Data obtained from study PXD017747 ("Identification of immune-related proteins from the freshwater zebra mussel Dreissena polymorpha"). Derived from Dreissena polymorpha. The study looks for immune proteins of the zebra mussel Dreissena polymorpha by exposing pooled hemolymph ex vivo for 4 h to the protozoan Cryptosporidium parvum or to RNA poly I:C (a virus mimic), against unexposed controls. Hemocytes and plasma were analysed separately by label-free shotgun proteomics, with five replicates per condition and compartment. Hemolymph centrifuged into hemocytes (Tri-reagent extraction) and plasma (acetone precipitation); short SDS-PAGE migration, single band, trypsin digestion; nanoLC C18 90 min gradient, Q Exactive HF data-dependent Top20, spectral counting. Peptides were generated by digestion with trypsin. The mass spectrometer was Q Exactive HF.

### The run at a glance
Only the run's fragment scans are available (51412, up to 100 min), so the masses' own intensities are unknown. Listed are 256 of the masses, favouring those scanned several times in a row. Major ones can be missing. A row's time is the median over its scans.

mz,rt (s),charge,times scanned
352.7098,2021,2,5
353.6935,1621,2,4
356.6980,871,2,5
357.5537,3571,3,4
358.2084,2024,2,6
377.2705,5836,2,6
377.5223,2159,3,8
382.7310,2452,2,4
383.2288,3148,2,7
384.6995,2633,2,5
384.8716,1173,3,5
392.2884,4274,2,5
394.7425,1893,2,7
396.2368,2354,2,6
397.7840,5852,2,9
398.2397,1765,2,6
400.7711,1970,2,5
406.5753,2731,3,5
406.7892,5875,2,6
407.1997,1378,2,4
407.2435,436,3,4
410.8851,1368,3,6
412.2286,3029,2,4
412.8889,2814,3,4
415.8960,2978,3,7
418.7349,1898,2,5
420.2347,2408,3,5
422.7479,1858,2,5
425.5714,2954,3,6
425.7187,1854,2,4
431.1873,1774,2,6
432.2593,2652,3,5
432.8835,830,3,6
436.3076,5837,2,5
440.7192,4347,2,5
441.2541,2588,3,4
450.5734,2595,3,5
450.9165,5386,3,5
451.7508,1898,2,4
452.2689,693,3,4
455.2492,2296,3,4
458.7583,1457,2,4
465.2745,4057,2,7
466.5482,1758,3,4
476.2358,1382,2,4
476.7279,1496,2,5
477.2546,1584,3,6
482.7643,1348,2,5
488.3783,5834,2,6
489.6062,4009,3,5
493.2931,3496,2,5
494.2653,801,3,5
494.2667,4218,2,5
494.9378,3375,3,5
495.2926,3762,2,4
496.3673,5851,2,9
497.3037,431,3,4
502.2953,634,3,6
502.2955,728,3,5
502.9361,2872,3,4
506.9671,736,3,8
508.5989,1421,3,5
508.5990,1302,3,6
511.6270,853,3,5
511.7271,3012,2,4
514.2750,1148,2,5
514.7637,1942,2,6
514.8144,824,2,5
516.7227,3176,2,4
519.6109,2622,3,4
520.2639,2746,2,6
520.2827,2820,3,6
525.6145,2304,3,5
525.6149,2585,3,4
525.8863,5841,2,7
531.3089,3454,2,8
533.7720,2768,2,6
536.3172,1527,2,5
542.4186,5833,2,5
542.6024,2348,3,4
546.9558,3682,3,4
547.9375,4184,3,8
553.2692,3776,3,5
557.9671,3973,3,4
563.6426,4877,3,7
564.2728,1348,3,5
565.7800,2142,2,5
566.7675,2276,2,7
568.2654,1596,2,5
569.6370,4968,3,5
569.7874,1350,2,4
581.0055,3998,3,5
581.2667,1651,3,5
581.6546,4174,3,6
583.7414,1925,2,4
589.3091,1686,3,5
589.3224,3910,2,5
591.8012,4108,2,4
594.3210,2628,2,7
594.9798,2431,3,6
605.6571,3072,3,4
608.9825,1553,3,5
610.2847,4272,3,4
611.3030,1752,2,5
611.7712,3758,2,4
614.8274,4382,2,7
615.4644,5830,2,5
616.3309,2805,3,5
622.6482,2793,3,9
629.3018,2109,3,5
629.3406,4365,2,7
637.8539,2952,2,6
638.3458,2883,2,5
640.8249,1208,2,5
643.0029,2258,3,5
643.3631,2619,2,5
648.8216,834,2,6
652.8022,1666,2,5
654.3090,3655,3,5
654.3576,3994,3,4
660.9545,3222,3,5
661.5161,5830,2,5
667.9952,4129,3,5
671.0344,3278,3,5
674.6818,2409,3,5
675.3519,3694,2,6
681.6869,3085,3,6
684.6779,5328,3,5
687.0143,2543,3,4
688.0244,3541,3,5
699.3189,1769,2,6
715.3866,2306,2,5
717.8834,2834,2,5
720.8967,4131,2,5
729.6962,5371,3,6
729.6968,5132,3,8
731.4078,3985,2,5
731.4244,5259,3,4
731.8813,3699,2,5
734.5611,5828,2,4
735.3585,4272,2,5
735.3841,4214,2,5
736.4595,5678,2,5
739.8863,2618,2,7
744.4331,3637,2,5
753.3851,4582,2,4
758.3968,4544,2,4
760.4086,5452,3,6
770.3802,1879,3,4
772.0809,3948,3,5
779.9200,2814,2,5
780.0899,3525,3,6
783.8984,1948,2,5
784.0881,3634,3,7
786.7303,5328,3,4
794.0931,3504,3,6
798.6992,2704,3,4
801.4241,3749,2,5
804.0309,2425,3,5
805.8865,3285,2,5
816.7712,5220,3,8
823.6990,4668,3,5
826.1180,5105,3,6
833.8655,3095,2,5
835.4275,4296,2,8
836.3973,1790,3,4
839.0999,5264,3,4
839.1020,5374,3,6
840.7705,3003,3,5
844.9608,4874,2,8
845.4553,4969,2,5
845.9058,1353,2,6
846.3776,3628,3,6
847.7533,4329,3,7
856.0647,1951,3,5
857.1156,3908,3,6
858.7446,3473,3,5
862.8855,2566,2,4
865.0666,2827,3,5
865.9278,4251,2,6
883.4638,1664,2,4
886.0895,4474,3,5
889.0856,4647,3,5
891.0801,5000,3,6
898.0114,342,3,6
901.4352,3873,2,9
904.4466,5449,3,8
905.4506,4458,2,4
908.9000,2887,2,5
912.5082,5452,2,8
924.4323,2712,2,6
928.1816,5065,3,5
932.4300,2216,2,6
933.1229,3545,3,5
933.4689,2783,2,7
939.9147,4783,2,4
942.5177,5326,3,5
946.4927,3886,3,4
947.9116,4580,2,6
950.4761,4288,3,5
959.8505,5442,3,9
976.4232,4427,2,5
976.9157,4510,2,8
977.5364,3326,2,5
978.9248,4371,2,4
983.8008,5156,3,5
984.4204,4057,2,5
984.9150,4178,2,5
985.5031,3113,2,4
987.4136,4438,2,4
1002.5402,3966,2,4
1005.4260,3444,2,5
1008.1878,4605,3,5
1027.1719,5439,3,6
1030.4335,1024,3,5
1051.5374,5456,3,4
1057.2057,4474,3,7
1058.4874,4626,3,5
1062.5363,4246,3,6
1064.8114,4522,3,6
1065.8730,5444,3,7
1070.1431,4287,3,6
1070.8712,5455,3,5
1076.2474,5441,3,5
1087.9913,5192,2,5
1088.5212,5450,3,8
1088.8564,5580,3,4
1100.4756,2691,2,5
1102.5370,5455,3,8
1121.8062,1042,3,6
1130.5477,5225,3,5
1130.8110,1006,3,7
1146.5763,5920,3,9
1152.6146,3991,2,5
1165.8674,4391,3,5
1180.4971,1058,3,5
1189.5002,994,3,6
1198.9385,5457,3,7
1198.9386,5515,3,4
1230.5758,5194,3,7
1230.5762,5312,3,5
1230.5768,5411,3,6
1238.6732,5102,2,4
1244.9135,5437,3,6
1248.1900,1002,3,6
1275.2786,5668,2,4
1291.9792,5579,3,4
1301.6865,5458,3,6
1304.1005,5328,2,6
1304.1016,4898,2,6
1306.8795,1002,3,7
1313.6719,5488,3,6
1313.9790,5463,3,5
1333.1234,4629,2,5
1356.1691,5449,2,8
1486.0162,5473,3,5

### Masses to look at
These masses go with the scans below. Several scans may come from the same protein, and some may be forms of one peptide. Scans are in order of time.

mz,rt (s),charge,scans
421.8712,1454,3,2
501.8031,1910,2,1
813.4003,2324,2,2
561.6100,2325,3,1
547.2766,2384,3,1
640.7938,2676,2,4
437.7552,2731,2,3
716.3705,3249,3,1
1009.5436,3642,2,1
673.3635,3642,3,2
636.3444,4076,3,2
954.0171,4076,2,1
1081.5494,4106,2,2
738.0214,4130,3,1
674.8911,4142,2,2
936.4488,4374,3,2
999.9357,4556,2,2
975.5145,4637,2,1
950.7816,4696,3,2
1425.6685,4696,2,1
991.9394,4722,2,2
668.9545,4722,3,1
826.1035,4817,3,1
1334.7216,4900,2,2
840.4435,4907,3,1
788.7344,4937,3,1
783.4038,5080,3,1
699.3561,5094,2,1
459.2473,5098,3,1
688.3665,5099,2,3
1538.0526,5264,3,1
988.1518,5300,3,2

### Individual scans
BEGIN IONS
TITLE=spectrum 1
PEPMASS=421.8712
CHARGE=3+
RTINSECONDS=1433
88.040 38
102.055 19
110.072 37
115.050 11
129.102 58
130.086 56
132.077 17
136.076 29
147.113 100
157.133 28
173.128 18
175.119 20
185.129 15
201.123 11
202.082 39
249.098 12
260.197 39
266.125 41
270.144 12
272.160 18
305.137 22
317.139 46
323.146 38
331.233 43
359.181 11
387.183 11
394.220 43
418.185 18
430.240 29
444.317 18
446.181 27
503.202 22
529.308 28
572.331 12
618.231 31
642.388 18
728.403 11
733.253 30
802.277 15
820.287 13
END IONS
Identified fragments:
y1 +K: 147.113
y2 +I: 260.197
y3 +A: 331.233
y4 +I: 444.317
b2 +RC[Carbamidomethyl]: 317.139
b3 +E: 446.181
b4 +G: 503.202
b5 +D: 618.231
b6 +D: 733.253
b7 +S: 820.287
y1-H2O: 129.102
y1-NH3: 130.086
b7-H2O: 802.277
a3: 418.185
int. IA-CO: 157.133
int. SI-CO: 173.128
int. IA: 185.129
int. SI: 201.123
int. SIA: 272.160
imm(D): 88.040
imm(E): 102.055
Match: RC[Carbamidomethyl]EGDDSIAIK
P(correct): 0.99
Other contenders: none

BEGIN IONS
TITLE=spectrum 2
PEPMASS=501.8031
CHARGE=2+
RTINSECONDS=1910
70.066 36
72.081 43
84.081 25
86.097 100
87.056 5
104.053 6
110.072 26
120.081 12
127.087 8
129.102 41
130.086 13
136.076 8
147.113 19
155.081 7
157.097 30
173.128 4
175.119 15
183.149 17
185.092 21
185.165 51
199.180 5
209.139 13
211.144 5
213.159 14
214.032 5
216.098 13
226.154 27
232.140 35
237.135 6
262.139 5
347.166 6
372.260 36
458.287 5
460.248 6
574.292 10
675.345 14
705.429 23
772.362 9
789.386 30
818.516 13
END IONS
Identified fragments:
y1 +K: 147.113
y3 +PK: 372.260
y6 +GYL: 705.429
y7 +I: 818.516
y8++ +P: 458.287
b2 +SP: 185.092
y1-H2O: 129.102
y1-NH3: 130.086
a2: 157.097
imm(P): 70.066
imm(K-NH3): 84.081
imm(L/I): 86.097
imm(Y): 136.076
Match: SPIGYLPKK
P(correct): 0.99
Other contenders: none

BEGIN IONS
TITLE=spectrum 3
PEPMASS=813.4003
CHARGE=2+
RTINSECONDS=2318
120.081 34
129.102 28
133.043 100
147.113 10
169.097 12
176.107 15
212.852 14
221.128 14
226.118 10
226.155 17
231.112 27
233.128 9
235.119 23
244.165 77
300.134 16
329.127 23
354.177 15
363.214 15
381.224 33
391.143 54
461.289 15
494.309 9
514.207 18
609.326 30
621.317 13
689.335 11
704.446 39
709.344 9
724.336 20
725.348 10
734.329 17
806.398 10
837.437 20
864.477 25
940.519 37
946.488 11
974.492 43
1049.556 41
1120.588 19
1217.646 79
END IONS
Identified fragments:
y1 +K: 147.113
y2 +P: 244.165
y3 +H: 381.224
y4 +I: 494.309
y6 +PI: 704.446
y7 +C[Carbamidomethyl]: 864.477
y9 +GQ: 1049.556
y10 +A: 1120.588
y11 +P: 1217.646
y11++: 609.326
y12++ +C[Carbamidomethyl]: 689.335
y1-H2O: 129.102
y2-H2O: 226.155
y3-H2O: 363.214
b2-H2O: 231.112
b3-H2O: 391.143
a2: 221.128
int. PA: 169.097
int. PAG: 226.118
int. HP: 235.119
int. C[Carbamidomethyl]PA: 329.127
int. PAGQ: 354.177
int. PIIH: 461.289
int. PAGQC[Carbamidomethyl]: 514.207
imm(F): 120.081
imm(C(cam)): 133.043
Match: FTC[Carbamidomethyl]PAGQC[Carbamidomethyl]PIIHPK
P(correct): 0.99
Other contenders: none

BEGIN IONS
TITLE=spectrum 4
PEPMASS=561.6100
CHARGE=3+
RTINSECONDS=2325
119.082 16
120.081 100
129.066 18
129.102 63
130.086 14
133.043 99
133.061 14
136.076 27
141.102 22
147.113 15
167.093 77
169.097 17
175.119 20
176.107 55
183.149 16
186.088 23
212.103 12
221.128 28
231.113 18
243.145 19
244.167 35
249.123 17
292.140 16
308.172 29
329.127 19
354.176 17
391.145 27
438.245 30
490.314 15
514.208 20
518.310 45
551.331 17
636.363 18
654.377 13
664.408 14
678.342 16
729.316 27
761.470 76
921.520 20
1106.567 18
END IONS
Compared with scan 3, the neutral mass is about 57.02 Da heavier. Shared peaks include scan 3's y1 and y2. Moved by the same mass: that scan's y3 to 438.245, y4 to 551.331, y6 to 761.470, y9 to 1106.567.
Identified fragments:
y1 +K: 147.113
y2 +P: 244.167
y3 +H[Carbamidomethyl]: 438.245
y4 +I: 551.331
y5 +I: 664.408
y6 +P: 761.470
y9 +GQC[Carbamidomethyl]: 1106.567
b2 +FT: 249.123
y1-H2O: 129.102
y1-NH3: 130.086
b2-H2O: 231.113
b3-H2O: 391.145
a2: 221.128
int. C[Carbamidomethyl]PA: 329.127
int. PAGQ: 354.176
int. PAGQC[Carbamidomethyl]: 514.208
int. PIIH[Carbamidomethyl]: 518.310
imm(F): 120.081
imm(C(cam)): 133.043
Match: FTC[Carbamidomethyl]PAGQC[Carbamidomethyl]PIIH[Carbamidomethyl]PK
P(correct): 0.90
Other contenders: none

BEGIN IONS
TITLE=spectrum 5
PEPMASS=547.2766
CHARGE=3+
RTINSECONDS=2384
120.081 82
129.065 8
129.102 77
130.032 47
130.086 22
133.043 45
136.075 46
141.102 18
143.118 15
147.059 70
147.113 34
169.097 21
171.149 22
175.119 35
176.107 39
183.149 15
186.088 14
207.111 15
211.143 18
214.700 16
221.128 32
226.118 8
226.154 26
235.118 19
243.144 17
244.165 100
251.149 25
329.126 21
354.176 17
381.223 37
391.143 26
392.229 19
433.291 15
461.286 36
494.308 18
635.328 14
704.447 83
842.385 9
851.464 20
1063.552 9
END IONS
Identified fragments:
y1 +K: 147.113
y2 +P: 244.165
y3 +H: 381.223
y4 +I: 494.308
y6 +PI: 704.447
y1-H2O: 129.102
y1-NH3: 130.086
y2-H2O: 226.154
b3-H2O: 391.143
a2: 221.128
int. PAG: 226.118
int. C[Carbamidomethyl]PA: 329.126
int. PAGQ: 354.176
int. PIIH: 461.286
imm(F): 120.081
imm(C(cam)): 133.043
Match: FTC[Carbamidomethyl]PAGQC[Propionamide]PIIHPK
P(correct): 0.35
Other contenders: none

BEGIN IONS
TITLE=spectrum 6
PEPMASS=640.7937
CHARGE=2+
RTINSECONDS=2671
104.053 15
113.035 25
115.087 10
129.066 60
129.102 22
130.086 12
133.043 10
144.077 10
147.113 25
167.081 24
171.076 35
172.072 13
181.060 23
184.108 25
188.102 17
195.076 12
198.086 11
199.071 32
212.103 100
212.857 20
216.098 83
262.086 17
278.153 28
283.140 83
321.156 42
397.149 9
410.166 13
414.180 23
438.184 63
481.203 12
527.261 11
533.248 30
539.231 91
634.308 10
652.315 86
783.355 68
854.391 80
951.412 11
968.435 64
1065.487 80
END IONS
Identified fragments:
y1 +K: 147.113
y2 +M: 278.153
y3 +C[Carbamidomethyl]: 438.184
y4 +T: 539.231
y5 +L: 652.315
y6 +M: 783.355
y7 +A: 854.391
y8 +N: 968.435
y9 +P: 1065.487
y9++: 533.248
b2 +TN: 216.098
y1-H2O: 129.102
y1-NH3: 130.086
y5-H2O: 634.308
y8-NH3: 951.412
b2-H2O: 198.086
b2-NH3: 199.071
b4-NH3: 410.166
b5-NH3: 481.203
a2: 188.102
int. NP-CO: 184.108
int. NP: 212.103
int. TC[Carbamidomethyl]: 262.086
int. PNA: 283.140
int. PNAM: 414.180
int. PNAML: 527.261
imm(M): 104.053
imm(C(cam)): 133.043
Match: TNPNAMLTC[Carbamidomethyl]MK
P(correct): 0.99
Other contenders: none

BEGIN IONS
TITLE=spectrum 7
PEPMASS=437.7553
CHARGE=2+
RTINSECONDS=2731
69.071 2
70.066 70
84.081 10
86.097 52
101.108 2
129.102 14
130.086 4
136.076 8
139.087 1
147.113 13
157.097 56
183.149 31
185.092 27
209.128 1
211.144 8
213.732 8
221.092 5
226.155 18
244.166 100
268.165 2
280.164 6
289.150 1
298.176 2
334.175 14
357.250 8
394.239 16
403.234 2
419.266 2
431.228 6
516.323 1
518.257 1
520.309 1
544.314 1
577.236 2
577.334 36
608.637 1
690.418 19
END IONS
Against scan 2, the neutral mass is about 128.10 Da lighter. Recurring here: scan 2's b2 and y1. Moved by the same mass, divided by the ion's charge: scan 2's y3 to 244.166 (y2 here), y6 to 577.334 (y5 here), y7 to 690.418 (y6 here), y8++ to 394.239 (y7++ here).
Identified fragments:
y1 +K: 147.113
y2 +P: 244.166
y3 +L: 357.250
y4 +Y: 520.309
y5 +G: 577.334
y6 +I: 690.418
y7++ +P: 394.239
b2 +SP: 185.092
b3 +I: 298.176
b5 +GY: 518.257
y1-H2O: 129.102
y1-NH3: 130.086
y2-H2O: 226.155
b3-H2O: 280.164
a2: 157.097
int. PI-CO: 183.149
int. PI: 211.144
int. GY: 221.092
int. PIG: 268.165
int. IGY: 334.175
int. PIGY: 431.228
int. PIGYL: 544.314
imm(P): 70.066
imm(K-NH3): 84.081
imm(L/I): 86.097
imm(K): 101.108
imm(Y): 136.076
Match: SPIGYLPK
P(correct): 0.99
Other contenders: none

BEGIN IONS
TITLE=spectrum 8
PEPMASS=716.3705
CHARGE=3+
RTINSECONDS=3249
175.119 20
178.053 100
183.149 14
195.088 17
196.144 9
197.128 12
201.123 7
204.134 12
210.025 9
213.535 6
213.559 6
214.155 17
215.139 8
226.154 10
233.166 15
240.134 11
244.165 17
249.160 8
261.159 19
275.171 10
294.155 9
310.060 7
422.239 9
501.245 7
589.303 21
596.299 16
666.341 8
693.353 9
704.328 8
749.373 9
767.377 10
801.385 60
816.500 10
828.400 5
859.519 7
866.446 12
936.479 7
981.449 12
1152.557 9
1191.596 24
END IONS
Identified fragments:
y2 +GK: 204.134
y3 +A: 275.171
y4 +F: 422.239
y7 +AAE: 693.353
y10 +ATA: 936.479
y12 +SE: 1152.557
b2 +HG: 195.088
b3 +V: 294.155
b7: 666.341
b8 +T: 767.377
b9 +V: 866.446
b8-H2O: 749.373
Match: HGVMIGATVKSEATAAAEFAGK as its M+1 isotope
P(correct): 0.99
Other contenders: none

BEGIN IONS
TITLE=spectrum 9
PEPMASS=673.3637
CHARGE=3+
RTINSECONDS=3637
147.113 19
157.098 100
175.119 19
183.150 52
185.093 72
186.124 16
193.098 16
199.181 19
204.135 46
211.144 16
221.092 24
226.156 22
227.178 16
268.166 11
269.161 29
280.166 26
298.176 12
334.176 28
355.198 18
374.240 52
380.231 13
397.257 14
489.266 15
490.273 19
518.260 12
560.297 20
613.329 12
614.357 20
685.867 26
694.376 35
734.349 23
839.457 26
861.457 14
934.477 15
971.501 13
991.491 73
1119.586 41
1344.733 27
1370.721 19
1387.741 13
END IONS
Against scan 2, this peptide measures about 1015.48 Da heavier. Recurring here: that scan's b2 and y1. Shifted by that mass: scan 2's y3 to 1387.741 (y13 here).
Identified fragments:
y1 +K: 147.113
y2 +G: 204.135
y4 +GL: 374.240
y5 +D: 489.266
y7 +NM: 734.349
y9 +SI: 934.477
y10 +G: 991.491
y11 +K: 1119.586
y11++: 560.297
y13 +PK[Carbamyl]: 1387.741
y13++: 694.376
b2 +SP: 185.093
b3 +I: 298.176
b4 +G: 355.198
b5 +Y: 518.260
y2-H2O: 186.124
y13-NH3: 1370.721
y13-NH3++: 685.867
b3-H2O: 280.166
a2: 157.098
int. PI-CO: 183.150
int. GY-CO: 193.098
int. PI: 211.144
int. GY: 221.092
int. PIG: 268.166
int. PK[Carbamyl]: 269.161
int. IGY: 334.176
int. PK[Carbamyl]K: 397.257
Match: SPIGYLPK[Carbamyl]KGSINMDGLGK
P(correct): 0.85
Other contenders: none

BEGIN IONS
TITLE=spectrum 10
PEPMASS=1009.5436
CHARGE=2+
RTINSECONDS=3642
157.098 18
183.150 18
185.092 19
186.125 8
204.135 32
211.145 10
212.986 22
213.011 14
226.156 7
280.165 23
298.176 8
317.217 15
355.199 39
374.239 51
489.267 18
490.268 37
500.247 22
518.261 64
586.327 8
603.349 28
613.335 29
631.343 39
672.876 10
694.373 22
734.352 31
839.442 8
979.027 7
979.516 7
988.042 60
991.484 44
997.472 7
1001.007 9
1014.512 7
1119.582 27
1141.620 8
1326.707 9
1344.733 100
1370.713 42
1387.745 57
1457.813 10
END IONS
Same neutral mass as scan 9, in a different charge state and at about the same time. The peaks in common include scan 9's y2, y4, y5, y7, y10, y11, y13 and y13++.
Identified fragments:
y2 +GK: 204.135
y3 +L: 317.217
y4 +G: 374.239
y5 +D: 489.267
y7 +NM: 734.352
y10 +GSI: 991.484
y11 +K: 1119.582
y13 +PK[Carbamyl]: 1387.745
y13++: 694.373
b2 +SP: 185.092
b3 +I: 298.176
b4 +G: 355.199
b5 +Y: 518.261
b6 +L: 631.343
b11++: 586.327
y2-H2O: 186.125
y13-NH3: 1370.713
b3-H2O: 280.165
b5-H2O: 500.247
b6-H2O: 613.335
a2: 157.098
a5: 490.268
a6: 603.349
int. PI-CO: 183.150
int. PI: 211.145
Match: SPIGYLPK[Carbamyl]KGSINMDGLGK
P(correct): 0.85
Other contenders: none

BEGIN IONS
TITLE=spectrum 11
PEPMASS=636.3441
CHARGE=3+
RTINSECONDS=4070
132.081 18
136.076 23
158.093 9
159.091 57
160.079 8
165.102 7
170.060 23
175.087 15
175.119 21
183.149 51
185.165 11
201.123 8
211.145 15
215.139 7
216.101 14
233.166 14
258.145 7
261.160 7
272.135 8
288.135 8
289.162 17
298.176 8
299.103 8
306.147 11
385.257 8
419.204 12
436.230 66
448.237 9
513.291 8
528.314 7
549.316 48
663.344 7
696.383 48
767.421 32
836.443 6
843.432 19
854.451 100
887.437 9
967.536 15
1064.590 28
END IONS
Identified fragments:
y1 +R: 175.119
y3 +GG: 289.162
y4 +F: 436.230
y5 +I: 549.316
y6 +F: 696.383
y7 +A: 767.421
y8 +S: 854.451
y9 +I: 967.536
y10 +P: 1064.590
b7: 843.432
y1-NH3: 158.093
y3-NH3: 272.135
y4-NH3: 419.204
y8-H2O: 836.443
a2: 288.135
int. PI-CO: 183.149
int. IS: 201.123
int. PI: 211.145
int. FI-CO: 233.166
int. FI: 261.160
int. PIS: 298.176
int. SAF: 306.147
imm(W): 159.091
Match: WEDKKGVPISAFIFGGR
P(correct): 0.99
Other contenders: none

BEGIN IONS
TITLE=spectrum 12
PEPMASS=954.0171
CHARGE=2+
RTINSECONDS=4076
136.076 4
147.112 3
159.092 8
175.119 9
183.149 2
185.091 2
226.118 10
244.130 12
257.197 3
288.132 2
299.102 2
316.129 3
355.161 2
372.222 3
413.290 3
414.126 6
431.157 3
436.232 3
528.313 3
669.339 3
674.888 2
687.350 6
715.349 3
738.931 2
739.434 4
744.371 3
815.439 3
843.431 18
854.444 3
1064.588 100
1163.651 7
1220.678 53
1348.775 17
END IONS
Same neutral mass as scan 11, at another charge and at about the same time. The peaks in common include scan 11's b7, y1, y4, y8 and y10.
Identified fragments:
y1 +R: 175.119
y4 +FGG: 436.232
y8: 854.444
y10 +PI: 1064.588
y11 +V: 1163.651
y12 +G: 1220.678
y13 +K: 1348.775
y13++: 674.888
y14++ +K: 738.931
b2 +WE: 316.129
b3 +D: 431.157
b5 +KK: 687.350
b6 +G: 744.371
b7 +V: 843.431
b5-H2O: 669.339
a2: 288.132
a7: 815.439
int. DK: 244.130
int. KK: 257.197
int. DKK: 372.222
int. KKGV: 413.290
imm(W): 159.092
y14++ M+1: 739.434
Match: WEDKKGVPISAFIFGGR
P(correct): 0.99
Other contenders: none

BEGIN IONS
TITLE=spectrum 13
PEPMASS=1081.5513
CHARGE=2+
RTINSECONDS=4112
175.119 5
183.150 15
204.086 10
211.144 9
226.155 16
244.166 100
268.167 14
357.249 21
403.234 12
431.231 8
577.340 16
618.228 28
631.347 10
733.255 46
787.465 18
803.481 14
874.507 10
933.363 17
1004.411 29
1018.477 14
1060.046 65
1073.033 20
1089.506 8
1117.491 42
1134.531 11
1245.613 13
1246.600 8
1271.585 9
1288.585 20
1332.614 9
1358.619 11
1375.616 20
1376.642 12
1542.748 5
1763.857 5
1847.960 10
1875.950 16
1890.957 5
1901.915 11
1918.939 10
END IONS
Compared with scan 7, this peptide measures about 1287.59 Da heavier. Shared peaks include that scan's y2, y3 and y5.
Identified fragments:
y2 +PK: 244.166
y3 +L: 357.249
y5 +GY: 577.340
y7 +PI: 787.465
y8 +S: 874.507
b5: 618.228
b6 +D: 733.255
b8 +SI: 933.363
b9 +A: 1004.411
b10 +I: 1117.491
b11 +K[Carbamyl]: 1288.585
b12 +S: 1375.616
b17: 1918.939
y2-H2O: 226.155
b11-NH3: 1271.585
b12-NH3: 1358.619
b17-NH3: 1901.915
precursor-NH3++: 1073.033
int. PI-CO: 183.150
int. PI: 211.144
int. PIG: 268.167
int. PIGY: 431.231
Match: RC[Carbamidomethyl]EGDDSIAIK[Carbamyl]SPIGYLPK
P(correct): 0.90
Other contenders: none

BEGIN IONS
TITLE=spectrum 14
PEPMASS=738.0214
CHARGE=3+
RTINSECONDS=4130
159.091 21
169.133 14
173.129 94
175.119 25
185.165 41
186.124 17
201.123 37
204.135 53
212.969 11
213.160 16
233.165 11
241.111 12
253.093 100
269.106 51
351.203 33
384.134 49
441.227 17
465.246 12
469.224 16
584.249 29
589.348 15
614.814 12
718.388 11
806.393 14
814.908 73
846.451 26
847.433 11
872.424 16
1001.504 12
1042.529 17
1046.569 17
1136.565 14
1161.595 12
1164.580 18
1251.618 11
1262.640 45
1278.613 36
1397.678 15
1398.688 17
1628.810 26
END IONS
Identified fragments:
y2 +GK: 204.135
y3 +F: 351.203
y4 +N: 465.246
y9: 1042.529
y14: 1628.810
y14++: 814.908
y15++ +D: 872.424
b2 +SI: 201.123
b4 +MH: 469.224
b5 +D: 584.249
y2-H2O: 186.124
y14-NH3++: 806.393
a2: 173.129
a4: 441.227
int. MHD: 384.134
Match: SIMHDPMAMRPFLGYNFGK
P(correct): 0.90
Other contenders: none

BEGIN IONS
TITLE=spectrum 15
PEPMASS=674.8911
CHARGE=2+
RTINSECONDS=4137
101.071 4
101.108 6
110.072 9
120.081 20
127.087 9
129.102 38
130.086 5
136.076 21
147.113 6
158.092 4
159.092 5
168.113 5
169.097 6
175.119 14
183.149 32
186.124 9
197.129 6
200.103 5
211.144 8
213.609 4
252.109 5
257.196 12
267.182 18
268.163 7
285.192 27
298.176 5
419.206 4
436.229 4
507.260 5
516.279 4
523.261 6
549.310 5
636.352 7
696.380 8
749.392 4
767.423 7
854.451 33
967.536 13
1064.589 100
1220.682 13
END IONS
Against scan 11, the neutral mass is about 558.24 Da lighter. The peaks in common include scan 11's y1, y4, y5, y6, y7, y8, y9 and y10. Moved by the same mass: that scan's b7 to 285.192 (b3 here).
Identified fragments:
y1 +R: 175.119
y4 +FGG: 436.229
y5 +I: 549.310
y6 +F: 696.380
y7 +A: 767.423
y8 +S: 854.451
y9 +I: 967.536
y10 +P: 1064.589
y12 +GV: 1220.682
b2 +KG: 186.124
b3 +V: 285.192
y1-NH3: 158.092
y4-NH3: 419.206
b2-H2O: 168.113
b2-NH3: 169.097
b3-H2O: 267.182
b3-NH3: 268.163
a1: 101.108
a3: 257.196
int. PI-CO: 183.149
int. VP: 197.129
int. PI: 211.144
int. PIS: 298.176
int. PISAF: 516.279
imm(F): 120.081
Match: KGVPISAFIFGGR
P(correct): 0.99
Other contenders: none

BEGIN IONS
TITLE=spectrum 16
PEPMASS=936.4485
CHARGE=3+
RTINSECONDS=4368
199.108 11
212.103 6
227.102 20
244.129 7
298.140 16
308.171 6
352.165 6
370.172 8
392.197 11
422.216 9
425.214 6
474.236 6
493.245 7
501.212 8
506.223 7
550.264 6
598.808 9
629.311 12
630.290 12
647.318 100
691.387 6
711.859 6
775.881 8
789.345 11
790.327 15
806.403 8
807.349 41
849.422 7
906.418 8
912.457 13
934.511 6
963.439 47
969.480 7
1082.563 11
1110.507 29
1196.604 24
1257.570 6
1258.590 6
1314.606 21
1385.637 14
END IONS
Identified fragments:
y3 +NMK: 392.197
y4 +T: 493.245
y5 +G: 550.264
y6 +P: 647.318
y7 +C[Carbamidomethyl]: 807.349
y8 +V: 906.418
y9 +G: 963.439
y10 +F: 1110.507
y11 +F: 1257.570
y12 +G: 1314.606
y13 +A: 1385.637
b4: 506.223
b8: 912.457
b9 +G: 969.480
b10 +I: 1082.563
b11 +N: 1196.604
b11++: 598.808
b13++ +PE: 711.859
b15++ +AG: 775.881
b16++ +F: 849.422
y6-H2O: 629.311
y6-NH3: 630.290
y7-H2O: 789.345
y7-NH3: 790.327
int. PE-CO: 199.108
int. NP: 212.103
int. PE: 227.102
int. DK: 244.129
int. PEA: 298.140
int. LHG: 308.171
int. GFF: 352.165
int. PGTN: 370.172
int. HGIN: 422.216
int. PGTNM: 501.212
Match: FDKDGVLHGINPEAGFFGVC[Carbamidomethyl]PGTNMK
P(correct): 0.99
Other contenders: none

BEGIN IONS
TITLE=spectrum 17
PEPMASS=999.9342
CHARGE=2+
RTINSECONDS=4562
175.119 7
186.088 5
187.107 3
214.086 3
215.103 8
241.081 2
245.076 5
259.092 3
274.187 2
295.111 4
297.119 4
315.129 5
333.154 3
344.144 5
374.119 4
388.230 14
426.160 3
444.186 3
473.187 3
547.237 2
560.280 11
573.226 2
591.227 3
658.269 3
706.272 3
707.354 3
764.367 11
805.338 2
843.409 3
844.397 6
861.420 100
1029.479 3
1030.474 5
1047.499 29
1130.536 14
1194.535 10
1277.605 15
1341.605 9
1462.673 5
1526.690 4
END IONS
Identified fragments:
y1 +R: 175.119
y2 +V: 274.187
y3 +N: 388.230
y5 +GD: 560.280
y7 +GF: 764.367
y8 +P: 861.420
y9 +W: 1047.499
y10 +M[Oxidation]: 1194.535
y11 +F: 1341.605
y13 +GQ: 1526.690
b2 +VD: 215.103
b3 +E: 344.144
b4 +E: 473.187
b6 +GQ: 658.269
b7 +F: 805.338
y8-H2O: 843.409
y8-NH3: 844.397
y9-NH3: 1030.474
y10-CH4SO: 1130.536
y11-CH4SO: 1277.605
a2: 187.107
int. GQ: 186.088
int. EE-H2O: 241.081
int. DE: 245.076
int. EE: 259.092
int. FM[Oxidation]: 295.111
int. EGQ-H2O: 297.119
int. EGQ: 315.129
int. GQF: 333.154
int. DEE: 374.119
Match: VDEEGQFM[Oxidation]WPGFGDNVR
P(correct): 0.99
Other contenders: none

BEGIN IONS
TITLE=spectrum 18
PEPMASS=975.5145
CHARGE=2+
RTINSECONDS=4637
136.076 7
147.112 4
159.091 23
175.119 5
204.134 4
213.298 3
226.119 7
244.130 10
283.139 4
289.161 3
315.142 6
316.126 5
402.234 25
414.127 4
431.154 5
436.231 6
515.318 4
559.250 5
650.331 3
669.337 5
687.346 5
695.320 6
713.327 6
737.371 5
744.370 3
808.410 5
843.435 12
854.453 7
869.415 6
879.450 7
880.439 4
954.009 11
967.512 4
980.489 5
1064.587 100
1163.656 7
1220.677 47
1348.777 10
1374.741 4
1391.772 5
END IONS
Against scan 12, this peptide measures about 42.99 Da heavier. The peaks in common include that scan's b2, b3, y1, y4, y8, y10, y11 and y12. Moved by the same mass: that scan's y13 to 1391.772.
Identified fragments:
y1 +R: 175.119
y3 +GG: 289.161
y4 +F: 436.231
y8: 854.453
y10 +PI: 1064.587
y11 +V: 1163.656
y12 +G: 1220.677
y13 +K[Carbamyl]: 1391.772
b2 +WE: 316.126
b3 +D: 431.154
b4 +K: 559.250
y13-NH3: 1374.741
b5-NH3: 713.327
b7-NH3: 869.415
b16-H2O++: 879.450
int. DK: 244.130
imm(W): 159.091
Match: WEDKK[Carbamyl]GVPISAFIFGGR
P(correct): 0.90
Other contenders: none

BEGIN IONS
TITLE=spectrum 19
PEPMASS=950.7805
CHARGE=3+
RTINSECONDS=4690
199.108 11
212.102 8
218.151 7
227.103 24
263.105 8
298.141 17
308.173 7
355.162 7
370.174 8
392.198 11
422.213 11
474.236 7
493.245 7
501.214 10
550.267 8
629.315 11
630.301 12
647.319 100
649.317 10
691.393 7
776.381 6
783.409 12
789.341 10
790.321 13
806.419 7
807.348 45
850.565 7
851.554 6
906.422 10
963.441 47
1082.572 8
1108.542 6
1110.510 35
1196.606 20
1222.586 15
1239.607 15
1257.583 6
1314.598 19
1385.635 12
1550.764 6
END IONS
Against scan 16, the neutral mass is about 43.00 Da heavier. Shared peaks include that scan's y6, y7, y8, y9, y10, y11, y12 and y13. Moved by the same mass: that scan's b11 to 1239.607.
Identified fragments:
y3 +NMK: 392.198
y4 +T: 493.245
y5 +G: 550.267
y6 +P: 647.319
y7 +C[Carbamidomethyl]: 807.348
y8 +V: 906.422
y9 +G: 963.441
y10 +F: 1110.510
y11 +F: 1257.583
y12 +G: 1314.598
y13 +A: 1385.635
b2 +FD: 263.105
b11: 1239.607
y6-H2O: 629.315
y7-H2O: 789.341
y7-NH3: 790.321
b10-NH3: 1108.542
b11-NH3: 1222.586
int. PE-CO: 199.108
int. NP: 212.102
int. PE: 227.103
int. PEA: 298.141
int. LHG: 308.173
int. PEAG: 355.162
int. PGTN: 370.174
int. HGIN: 422.213
int. PGTNM: 501.214
Match: FDK[Carbamyl]DGVLHGINPEAGFFGVC[Carbamidomethyl]PGTNMK
P(correct): 0.90
Other contenders: none

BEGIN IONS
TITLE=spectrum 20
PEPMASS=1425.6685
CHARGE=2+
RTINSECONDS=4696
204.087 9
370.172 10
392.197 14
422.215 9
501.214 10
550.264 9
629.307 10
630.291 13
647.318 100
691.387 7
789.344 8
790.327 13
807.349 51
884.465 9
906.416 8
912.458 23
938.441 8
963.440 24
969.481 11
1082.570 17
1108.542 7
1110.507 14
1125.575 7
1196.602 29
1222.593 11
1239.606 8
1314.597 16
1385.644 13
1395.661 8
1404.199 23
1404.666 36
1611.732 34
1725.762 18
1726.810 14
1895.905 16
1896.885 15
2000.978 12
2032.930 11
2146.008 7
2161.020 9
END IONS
Same neutral mass as scan 19, in a different charge state and at about the same time. Recurring here: scan 19's y5, y6, y7, y8, y9, y10, y12 and y13.
Identified fragments:
y3 +NMK: 392.197
y5 +GT: 550.264
y6 +P: 647.318
y7 +C[Carbamidomethyl]: 807.349
y8 +V: 906.416
y9 +G: 963.440
y10 +F: 1110.507
y12 +GF: 1314.597
y13 +A: 1385.644
y15 +PE: 1611.732
y16 +N: 1725.762
y18 +GI: 1895.905
y19 +H: 2032.930
y20 +L: 2146.008
b10: 1125.575
b11 +N: 1239.606
y6-H2O: 629.307
y6-NH3: 630.291
y7-H2O: 789.344
y7-NH3: 790.327
b8-NH3: 938.441
b10-NH3: 1108.542
b11-NH3: 1222.593
int. PGTN: 370.172
int. HGIN: 422.215
int. PGTNM: 501.214
Match: FDK[Carbamyl]DGVLHGINPEAGFFGVC[Carbamidomethyl]PGTNMK
P(correct): 0.85
Other contenders: none

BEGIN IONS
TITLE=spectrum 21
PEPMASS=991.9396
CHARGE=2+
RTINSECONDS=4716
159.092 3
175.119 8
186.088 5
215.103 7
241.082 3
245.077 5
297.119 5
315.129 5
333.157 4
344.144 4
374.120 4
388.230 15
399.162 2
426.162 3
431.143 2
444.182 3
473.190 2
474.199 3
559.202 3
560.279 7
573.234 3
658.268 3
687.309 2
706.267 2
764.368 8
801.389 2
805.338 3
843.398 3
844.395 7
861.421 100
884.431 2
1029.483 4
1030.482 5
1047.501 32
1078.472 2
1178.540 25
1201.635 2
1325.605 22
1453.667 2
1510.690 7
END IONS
Relative to scan 17, this peptide measures about 15.99 Da lighter. Recurring here: scan 17's b6, b7, y1, y3, y5, y7, y8 and y9. Shifted by that mass: scan 17's y10 to 1178.540, y11 to 1325.605, y13 to 1510.690.
Identified fragments:
y1 +R: 175.119
y3 +NV: 388.230
y5 +GD: 560.279
y7 +GF: 764.368
y8 +P: 861.421
y9 +W: 1047.501
y10 +M: 1178.540
y11 +F: 1325.605
y12 +Q: 1453.667
y13 +G: 1510.690
b2 +VD: 215.103
b3 +E: 344.144
b4 +E: 473.190
b6 +GQ: 658.268
b7 +F: 805.338
y8-NH3: 844.395
y9-H2O: 1029.483
y9-NH3: 1030.482
int. GQ: 186.088
int. DE: 245.077
int. EGQ-H2O: 297.119
int. EGQ: 315.129
int. GQF: 333.157
int. DEE: 374.120
int. DEEG: 431.143
int. PGFGD: 474.199
imm(W): 159.092
Match: VDEEGQFMWPGFGDNVR
P(correct): 0.99
Other contenders: none

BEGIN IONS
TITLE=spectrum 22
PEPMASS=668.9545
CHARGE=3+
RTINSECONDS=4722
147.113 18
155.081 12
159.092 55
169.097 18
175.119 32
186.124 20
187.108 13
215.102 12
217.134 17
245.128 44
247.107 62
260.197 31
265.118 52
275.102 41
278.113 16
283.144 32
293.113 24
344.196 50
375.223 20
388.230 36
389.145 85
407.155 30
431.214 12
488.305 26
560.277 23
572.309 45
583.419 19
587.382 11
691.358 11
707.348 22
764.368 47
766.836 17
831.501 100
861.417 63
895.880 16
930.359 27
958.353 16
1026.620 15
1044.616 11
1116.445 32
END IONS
Compared with scan 21, the neutral mass is about 21.98 Da heavier. Recurring here: that scan's b2, y1, y3, y5, y7 and y8.
Identified fragments:
y1 +R: 175.119
y3 +NV: 388.230
y5 +GD: 560.277
y6 +F: 707.348
y7 +G: 764.368
y8 +P: 861.417
y8++: 431.214
y15++: 895.880
b2 +VD: 215.102
b8: 958.353
a2: 187.108
a8: 930.359
imm(W): 159.092
Match: VDEEGQFMWPGFGDNVR + a sodium ion in place of a proton (+21.982 Da) (site open)
P(correct): 0.90
Other contenders: none

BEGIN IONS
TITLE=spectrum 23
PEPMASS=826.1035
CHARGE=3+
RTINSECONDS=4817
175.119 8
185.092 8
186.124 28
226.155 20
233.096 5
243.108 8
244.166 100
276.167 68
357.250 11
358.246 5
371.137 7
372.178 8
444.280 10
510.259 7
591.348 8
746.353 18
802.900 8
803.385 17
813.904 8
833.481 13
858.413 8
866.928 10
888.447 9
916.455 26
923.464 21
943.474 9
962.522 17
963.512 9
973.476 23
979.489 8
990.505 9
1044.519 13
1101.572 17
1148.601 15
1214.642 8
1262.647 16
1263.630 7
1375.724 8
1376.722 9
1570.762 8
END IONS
Identified fragments:
y2 +PK: 244.166
y3 +L: 357.250
y4 +S: 444.280
y5 +F: 591.348
y7 +EL: 833.481
y8 +E: 962.522
y9 +W: 1148.601
y10 +N: 1262.647
y11 +I: 1375.724
b2 +KG: 186.124
b7: 746.353
b9 +GL: 916.455
b10 +G: 973.476
b11 +K: 1101.572
b12 +I: 1214.642
b17++: 943.474
y2-H2O: 226.155
b15-NH3++: 813.904
int. EEL: 372.178
y11 M+1: 1376.722
Match: KGSINMDGLGKINWEELFSLPK
P(correct): 0.99
Other contenders: none

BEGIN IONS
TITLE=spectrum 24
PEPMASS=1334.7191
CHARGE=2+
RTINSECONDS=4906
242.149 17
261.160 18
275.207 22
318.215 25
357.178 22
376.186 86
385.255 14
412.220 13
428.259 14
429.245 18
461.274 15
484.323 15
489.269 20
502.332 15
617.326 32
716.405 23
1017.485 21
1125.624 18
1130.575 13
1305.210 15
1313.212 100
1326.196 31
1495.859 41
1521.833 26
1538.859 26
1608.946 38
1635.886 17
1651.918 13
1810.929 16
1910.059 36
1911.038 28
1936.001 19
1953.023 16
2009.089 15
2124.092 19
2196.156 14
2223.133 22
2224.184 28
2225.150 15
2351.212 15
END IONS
Identified fragments:
y2 +K[Carbamyl]K: 318.215
y13: 1538.859
y14 +L: 1651.918
y17 +GED: 1953.023
b2 +FL: 261.160
b3 +D: 376.186
b4 +L: 489.269
b5 +Q: 617.326
b6 +V: 716.405
b9 +GED: 1017.485
b10 +L: 1130.575
b16: 1810.929
b19 +ELA: 2124.092
b20 +V: 2223.133
b21 +Q: 2351.212
y3-H2O: 428.259
y3-NH3: 429.245
y13-NH3: 1521.833
y17-NH3: 1936.001
a4: 461.274
precursor-NH3++: 1326.196
int. LQ: 242.149
int. DLQ: 357.178
Match: FLDLQVGEDLPQAIRDELAVQK[Carbamyl]K
P(correct): 0.85
Other contenders: none

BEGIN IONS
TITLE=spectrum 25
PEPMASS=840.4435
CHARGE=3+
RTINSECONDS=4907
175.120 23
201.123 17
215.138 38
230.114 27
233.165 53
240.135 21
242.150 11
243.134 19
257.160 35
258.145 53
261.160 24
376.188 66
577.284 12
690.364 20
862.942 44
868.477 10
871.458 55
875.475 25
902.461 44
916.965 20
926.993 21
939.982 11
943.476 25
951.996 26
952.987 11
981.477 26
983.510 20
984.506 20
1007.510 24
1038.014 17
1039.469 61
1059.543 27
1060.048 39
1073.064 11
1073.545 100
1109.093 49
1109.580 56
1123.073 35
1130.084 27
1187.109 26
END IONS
Identified fragments:
y17++: 951.996
y20++ +DLQ: 1130.084
b2 +FL: 261.160
b3 +D: 376.188
b8: 902.461
b9 +D[Cation:Na]: 1039.469
b16++: 916.965
b17++ +E: 981.477
b18++ +L: 1038.014
b19++ +A: 1073.545
b20++ +V: 1123.073
b21++ +Q: 1187.109
y2-H2O: 257.160
y2-NH3: 258.145
y17-NH3++: 943.476
y18-NH3++: 1007.510
a2: 233.165
int. EL-CO: 215.138
int. LQ: 242.150
int. EL: 243.134
Match: FLDLQVGEDLPQAIRDELAVQK with a sodium ion in place of a proton (+21.982 Da) (unlocalised)
P(correct): 0.90
Other contenders: none

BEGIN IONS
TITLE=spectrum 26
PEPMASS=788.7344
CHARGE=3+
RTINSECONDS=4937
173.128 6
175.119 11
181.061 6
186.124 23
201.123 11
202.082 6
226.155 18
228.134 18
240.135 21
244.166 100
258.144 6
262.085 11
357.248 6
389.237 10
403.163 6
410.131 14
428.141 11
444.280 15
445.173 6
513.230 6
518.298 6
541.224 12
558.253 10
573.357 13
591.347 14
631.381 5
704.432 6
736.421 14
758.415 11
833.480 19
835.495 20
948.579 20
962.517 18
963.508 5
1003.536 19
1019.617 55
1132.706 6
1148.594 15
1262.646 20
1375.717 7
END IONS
Compared with scan 23, this peptide measures about 112.11 Da lighter. Recurring here: that scan's y3, y4, y5, y7, y8, y9, y10 and y11.
Identified fragments:
y2 +PK: 244.166
y3 +L: 357.248
y4 +S: 444.280
y5 +F: 591.347
y6 +L: 704.432
y7 +E: 833.480
y8 +E: 962.517
y9 +W: 1148.594
y10 +N: 1262.646
y11 +I: 1375.717
b3 +GSI: 258.144
y2-H2O: 226.155
b3-H2O: 240.135
int. SI-CO: 173.128
int. GK: 186.124
int. SI: 201.123
int. IN: 228.134
int. NM[Oxidation]: 262.085
int. WEE: 445.173
int. WEEL: 558.253
Match: GSINM[Oxidation]DGLGKINWEELFSLPK
P(correct): 0.99
Other contenders: none

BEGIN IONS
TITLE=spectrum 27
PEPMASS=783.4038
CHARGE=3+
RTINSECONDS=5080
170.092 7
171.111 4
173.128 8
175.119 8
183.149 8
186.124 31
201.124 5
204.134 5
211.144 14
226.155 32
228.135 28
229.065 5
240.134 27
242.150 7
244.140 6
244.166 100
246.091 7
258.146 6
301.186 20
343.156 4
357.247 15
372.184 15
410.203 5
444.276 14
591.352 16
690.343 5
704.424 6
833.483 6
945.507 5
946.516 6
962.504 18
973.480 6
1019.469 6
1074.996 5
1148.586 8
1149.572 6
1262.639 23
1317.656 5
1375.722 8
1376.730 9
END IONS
Against scan 26, the neutral mass is about 15.99 Da lighter. Shared peaks include scan 26's y4, y5, y6, y7, y8, y9, y10 and y11.
Identified fragments:
y2 +PK: 244.166
y3 +L: 357.247
y4 +S: 444.276
y5 +F: 591.352
y6 +L: 704.424
y7 +E: 833.483
y8 +E: 962.504
y9 +W: 1148.586
y10 +N: 1262.639
y11 +I: 1375.722
b3 +GSI: 258.146
b4 +N: 372.184
b10: 973.480
y2-H2O: 226.155
y8-NH3: 945.507
b3-H2O: 240.134
int. GL: 171.111
int. SI-CO: 173.128
int. LP-CO: 183.149
int. GK: 186.124
int. SI: 201.124
int. LP: 211.144
int. IN: 228.135
int. NM: 246.091
y8-NH3 M+1: 946.516
y11 M+1: 1376.730
Match: GSINMDGLGKINWEELFSLPK
P(correct): 0.99
Other contenders: none

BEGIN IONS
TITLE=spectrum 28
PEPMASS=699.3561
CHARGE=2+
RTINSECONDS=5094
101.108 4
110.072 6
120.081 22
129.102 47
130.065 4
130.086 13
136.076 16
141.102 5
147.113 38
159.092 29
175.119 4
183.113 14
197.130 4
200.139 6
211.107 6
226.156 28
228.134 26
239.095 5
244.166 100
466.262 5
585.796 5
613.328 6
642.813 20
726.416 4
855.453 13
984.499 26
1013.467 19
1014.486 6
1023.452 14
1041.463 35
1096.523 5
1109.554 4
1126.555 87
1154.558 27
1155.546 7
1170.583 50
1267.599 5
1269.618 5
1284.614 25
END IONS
Identified fragments: none made
Match: no reliable match

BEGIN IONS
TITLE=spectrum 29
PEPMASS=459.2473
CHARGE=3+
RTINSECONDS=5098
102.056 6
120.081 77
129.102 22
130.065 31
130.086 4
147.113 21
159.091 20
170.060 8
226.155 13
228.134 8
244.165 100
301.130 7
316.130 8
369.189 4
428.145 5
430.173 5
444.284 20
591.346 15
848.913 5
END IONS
Against scan 27, the neutral mass is about 972.47 Da lighter. The peaks in common include scan 27's y2, y4 and y5.
Identified fragments:
y1 +K: 147.113
y2 +P: 244.165
y4 +SL: 444.284
y5 +F: 591.346
b2 +IN: 228.134
y1-H2O: 129.102
y1-NH3: 130.086
y2-H2O: 226.155
int. NW: 301.130
int. WE: 316.130
int. NWE: 430.173
imm(E): 102.056
imm(F): 120.081
imm(W): 159.091
Match: INWEELFSLPK
P(correct): 0.99
Other contenders: none

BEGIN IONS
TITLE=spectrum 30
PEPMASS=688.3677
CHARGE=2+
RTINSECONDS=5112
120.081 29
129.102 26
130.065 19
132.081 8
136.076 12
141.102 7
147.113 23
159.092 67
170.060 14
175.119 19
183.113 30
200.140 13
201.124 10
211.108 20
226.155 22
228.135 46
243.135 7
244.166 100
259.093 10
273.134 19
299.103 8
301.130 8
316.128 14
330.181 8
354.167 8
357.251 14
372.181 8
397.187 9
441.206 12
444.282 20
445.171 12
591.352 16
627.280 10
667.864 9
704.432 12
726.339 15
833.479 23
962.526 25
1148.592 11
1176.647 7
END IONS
The same neutral mass as scan 29, in a different charge state and at about the same time. The peaks in common include that scan's b2, y1, y2, y4 and y5.
Identified fragments:
y1 +K: 147.113
y2 +P: 244.166
y3 +L: 357.251
y4 +S: 444.282
y5 +F: 591.352
y6 +L: 704.432
y7 +E: 833.479
y8 +E: 962.526
y9 +W: 1148.592
b2 +IN: 228.135
y1-H2O: 129.102
y2-H2O: 226.155
b2-NH3: 211.108
b3-NH3: 397.187
a2: 200.140
int. SL-H2O: 183.113
int. SL: 201.124
int. EL: 243.135
int. EE: 259.093
int. NW-CO: 273.134
int. NW: 301.130
int. WE: 316.128
int. WEE: 445.171
imm(F): 120.081
imm(W): 159.092
Match: INWEELFSLPK
P(correct): 0.99
Other contenders: none

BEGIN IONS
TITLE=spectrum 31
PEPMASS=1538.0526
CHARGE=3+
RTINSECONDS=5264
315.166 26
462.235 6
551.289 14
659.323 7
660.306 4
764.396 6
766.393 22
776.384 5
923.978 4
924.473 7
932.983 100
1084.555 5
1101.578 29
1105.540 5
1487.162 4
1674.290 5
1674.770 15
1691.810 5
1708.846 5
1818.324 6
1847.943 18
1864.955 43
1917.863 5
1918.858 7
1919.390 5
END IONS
Identified fragments:
y8: 1101.578
y8++: 551.289
y10++ +TD: 659.323
y12++ +TI: 766.393
y15 +PHV: 1864.955
y15++: 932.983
y18++ +ETD: 1105.540
y28++: 1674.290
y33++: 1917.863
b3 +NSI: 315.166
b4 +F: 462.235
b7 +TNV: 776.384
y8-NH3: 1084.555
y15-NH3: 1847.943
y15-H2O++: 923.978
y15-NH3++: 924.473
b6-NH3: 660.306
Match: NSIFTNVAETADGGFFWEGLEDETDPHVTITDWLGNNWRR as its M+2 isotope
P(correct): 0.60
Other contenders: none

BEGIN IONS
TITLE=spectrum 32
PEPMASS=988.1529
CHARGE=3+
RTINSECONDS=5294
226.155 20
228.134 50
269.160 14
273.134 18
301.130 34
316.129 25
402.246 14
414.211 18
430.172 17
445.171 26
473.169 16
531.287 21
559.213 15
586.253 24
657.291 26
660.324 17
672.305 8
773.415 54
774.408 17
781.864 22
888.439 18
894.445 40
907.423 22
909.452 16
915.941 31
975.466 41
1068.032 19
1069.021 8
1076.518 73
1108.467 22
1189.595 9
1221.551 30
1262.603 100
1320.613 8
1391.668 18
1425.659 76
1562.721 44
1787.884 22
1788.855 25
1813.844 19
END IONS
Identified fragments: none made
Match: unknown

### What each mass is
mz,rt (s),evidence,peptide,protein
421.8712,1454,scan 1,RC[Carbamidomethyl]EGDDSIAIK,phosphoenolpyruvate carboxykinase (GTP) (A0A9D4E6I1)
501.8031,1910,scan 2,SPIGYLPKK,phosphoenolpyruvate carboxykinase (GTP) (A0A9D4E6I1)
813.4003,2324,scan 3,FTC[Carbamidomethyl]PAGQC[Carbamidomethyl]PIIHPK,phosphoenolpyruvate carboxykinase (GTP) (A0A9D4E6I1)
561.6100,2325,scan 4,FTC[Carbamidomethyl]PAGQC[Carbamidomethyl]PIIH[Carbamidomethyl]PK,phosphoenolpyruvate carboxykinase (GTP) (A0A9D4E6I1)
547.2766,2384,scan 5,FTC[Carbamidomethyl]PAGQC[Propionamide]PIIHPK (only a guess),"phosphoenolpyruvate carboxykinase (GTP) (A0A9D4E6I1), if the peptide is right"
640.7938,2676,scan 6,TNPNAMLTC[Carbamidomethyl]MK,phosphoenolpyruvate carboxykinase (GTP) (A0A9D4E6I1)
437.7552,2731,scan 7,SPIGYLPK,phosphoenolpyruvate carboxykinase (GTP) (A0A9D4E6I1)
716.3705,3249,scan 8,HGVMIGATVKSEATAAAEFAGK as its M+1 isotope,phosphoenolpyruvate carboxykinase (GTP) (A0A9D4E6I1)
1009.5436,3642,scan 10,SPIGYLPK[Carbamyl]KGSINMDGLGK,phosphoenolpyruvate carboxykinase (GTP) (A0A9D4E6I1)
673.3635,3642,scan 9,SPIGYLPK[Carbamyl]KGSINMDGLGK,phosphoenolpyruvate carboxykinase (GTP) (A0A9D4E6I1)
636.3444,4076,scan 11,WEDKKGVPISAFIFGGR,phosphoenolpyruvate carboxykinase (GTP) (A0A9D4E6I1)
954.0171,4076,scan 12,WEDKKGVPISAFIFGGR,phosphoenolpyruvate carboxykinase (GTP) (A0A9D4E6I1)
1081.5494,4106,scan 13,RC[Carbamidomethyl]EGDDSIAIK[Carbamyl]SPIGYLPK,phosphoenolpyruvate carboxykinase (GTP) (A0A9D4E6I1)
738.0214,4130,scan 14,SIMHDPMAMRPFLGYNFGK,phosphoenolpyruvate carboxykinase (GTP) (A0A9D4E6I1)
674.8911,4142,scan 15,KGVPISAFIFGGR,phosphoenolpyruvate carboxykinase (GTP) (A0A9D4E6I1)
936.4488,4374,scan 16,FDKDGVLHGINPEAGFFGVC[Carbamidomethyl]PGTNMK,phosphoenolpyruvate carboxykinase (GTP) (A0A9D4E6I1)
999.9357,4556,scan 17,VDEEGQFM[Oxidation]WPGFGDNVR,phosphoenolpyruvate carboxykinase (GTP) (A0A9D4E6I1)
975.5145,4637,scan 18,WEDKK[Carbamyl]GVPISAFIFGGR,phosphoenolpyruvate carboxykinase (GTP) (A0A9D4E6I1)
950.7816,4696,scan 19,FDK[Carbamyl]DGVLHGINPEAGFFGVC[Carbamidomethyl]PGTNMK,phosphoenolpyruvate carboxykinase (GTP) (A0A9D4E6I1)
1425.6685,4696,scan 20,FDK[Carbamyl]DGVLHGINPEAGFFGVC[Carbamidomethyl]PGTNMK,phosphoenolpyruvate carboxykinase (GTP) (A0A9D4E6I1)
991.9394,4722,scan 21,VDEEGQFMWPGFGDNVR,phosphoenolpyruvate carboxykinase (GTP) (A0A9D4E6I1)
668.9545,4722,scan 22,"VDEEGQFMWPGFGDNVR plus a sodium ion in place of a proton (+21.982 Da), site not determined",phosphoenolpyruvate carboxykinase (GTP) (A0A9D4E6I1)
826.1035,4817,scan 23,KGSINMDGLGKINWEELFSLPK,phosphoenolpyruvate carboxykinase (GTP) (A0A9D4E6I1)
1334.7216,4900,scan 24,FLDLQVGEDLPQAIRDELAVQK[Carbamyl]K,phosphoenolpyruvate carboxykinase (GTP) (A0A9D4E6I1)
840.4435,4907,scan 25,FLDLQVGEDLPQAIRDELAVQK with a sodium ion in place of a proton (+21.982 Da); the site is not settled,phosphoenolpyruvate carboxykinase (GTP) (A0A9D4E6I1)
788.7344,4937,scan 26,GSINM[Oxidation]DGLGKINWEELFSLPK,phosphoenolpyruvate carboxykinase (GTP) (A0A9D4E6I1)
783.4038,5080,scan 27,GSINMDGLGKINWEELFSLPK,phosphoenolpyruvate carboxykinase (GTP) (A0A9D4E6I1)
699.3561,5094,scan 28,unknown,-
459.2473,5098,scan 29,INWEELFSLPK,phosphoenolpyruvate carboxykinase (GTP) (A0A9D4E6I1)
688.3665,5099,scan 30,INWEELFSLPK,phosphoenolpyruvate carboxykinase (GTP) (A0A9D4E6I1)
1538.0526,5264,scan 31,NSIFTNVAETADGGFFWEGLEDETDPHVTITDWLGNNWRR as its M+2 isotope (uncertain),"phosphoenolpyruvate carboxykinase (GTP) (A0A9D4E6I1), if the peptide is right"
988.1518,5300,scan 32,unknown,-

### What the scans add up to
- Scans 1, 2, 3, 4, 6, 7, 8, 9, 10, 11, 12, 13, 14, 15, 16, 17, 18, 19, 20, 21, 22, 23, 24, 25, 26, 27, 29 and 30: 18 peptides of phosphoenolpyruvate carboxykinase (GTP) (DPMN_174514, A0A9D4E6I1). These scans cover residues 338-374, 427-457, 473-513, 539-555, 563-603 and 616-638 of its 650 residues. Scans 5 and 31 may belong here too.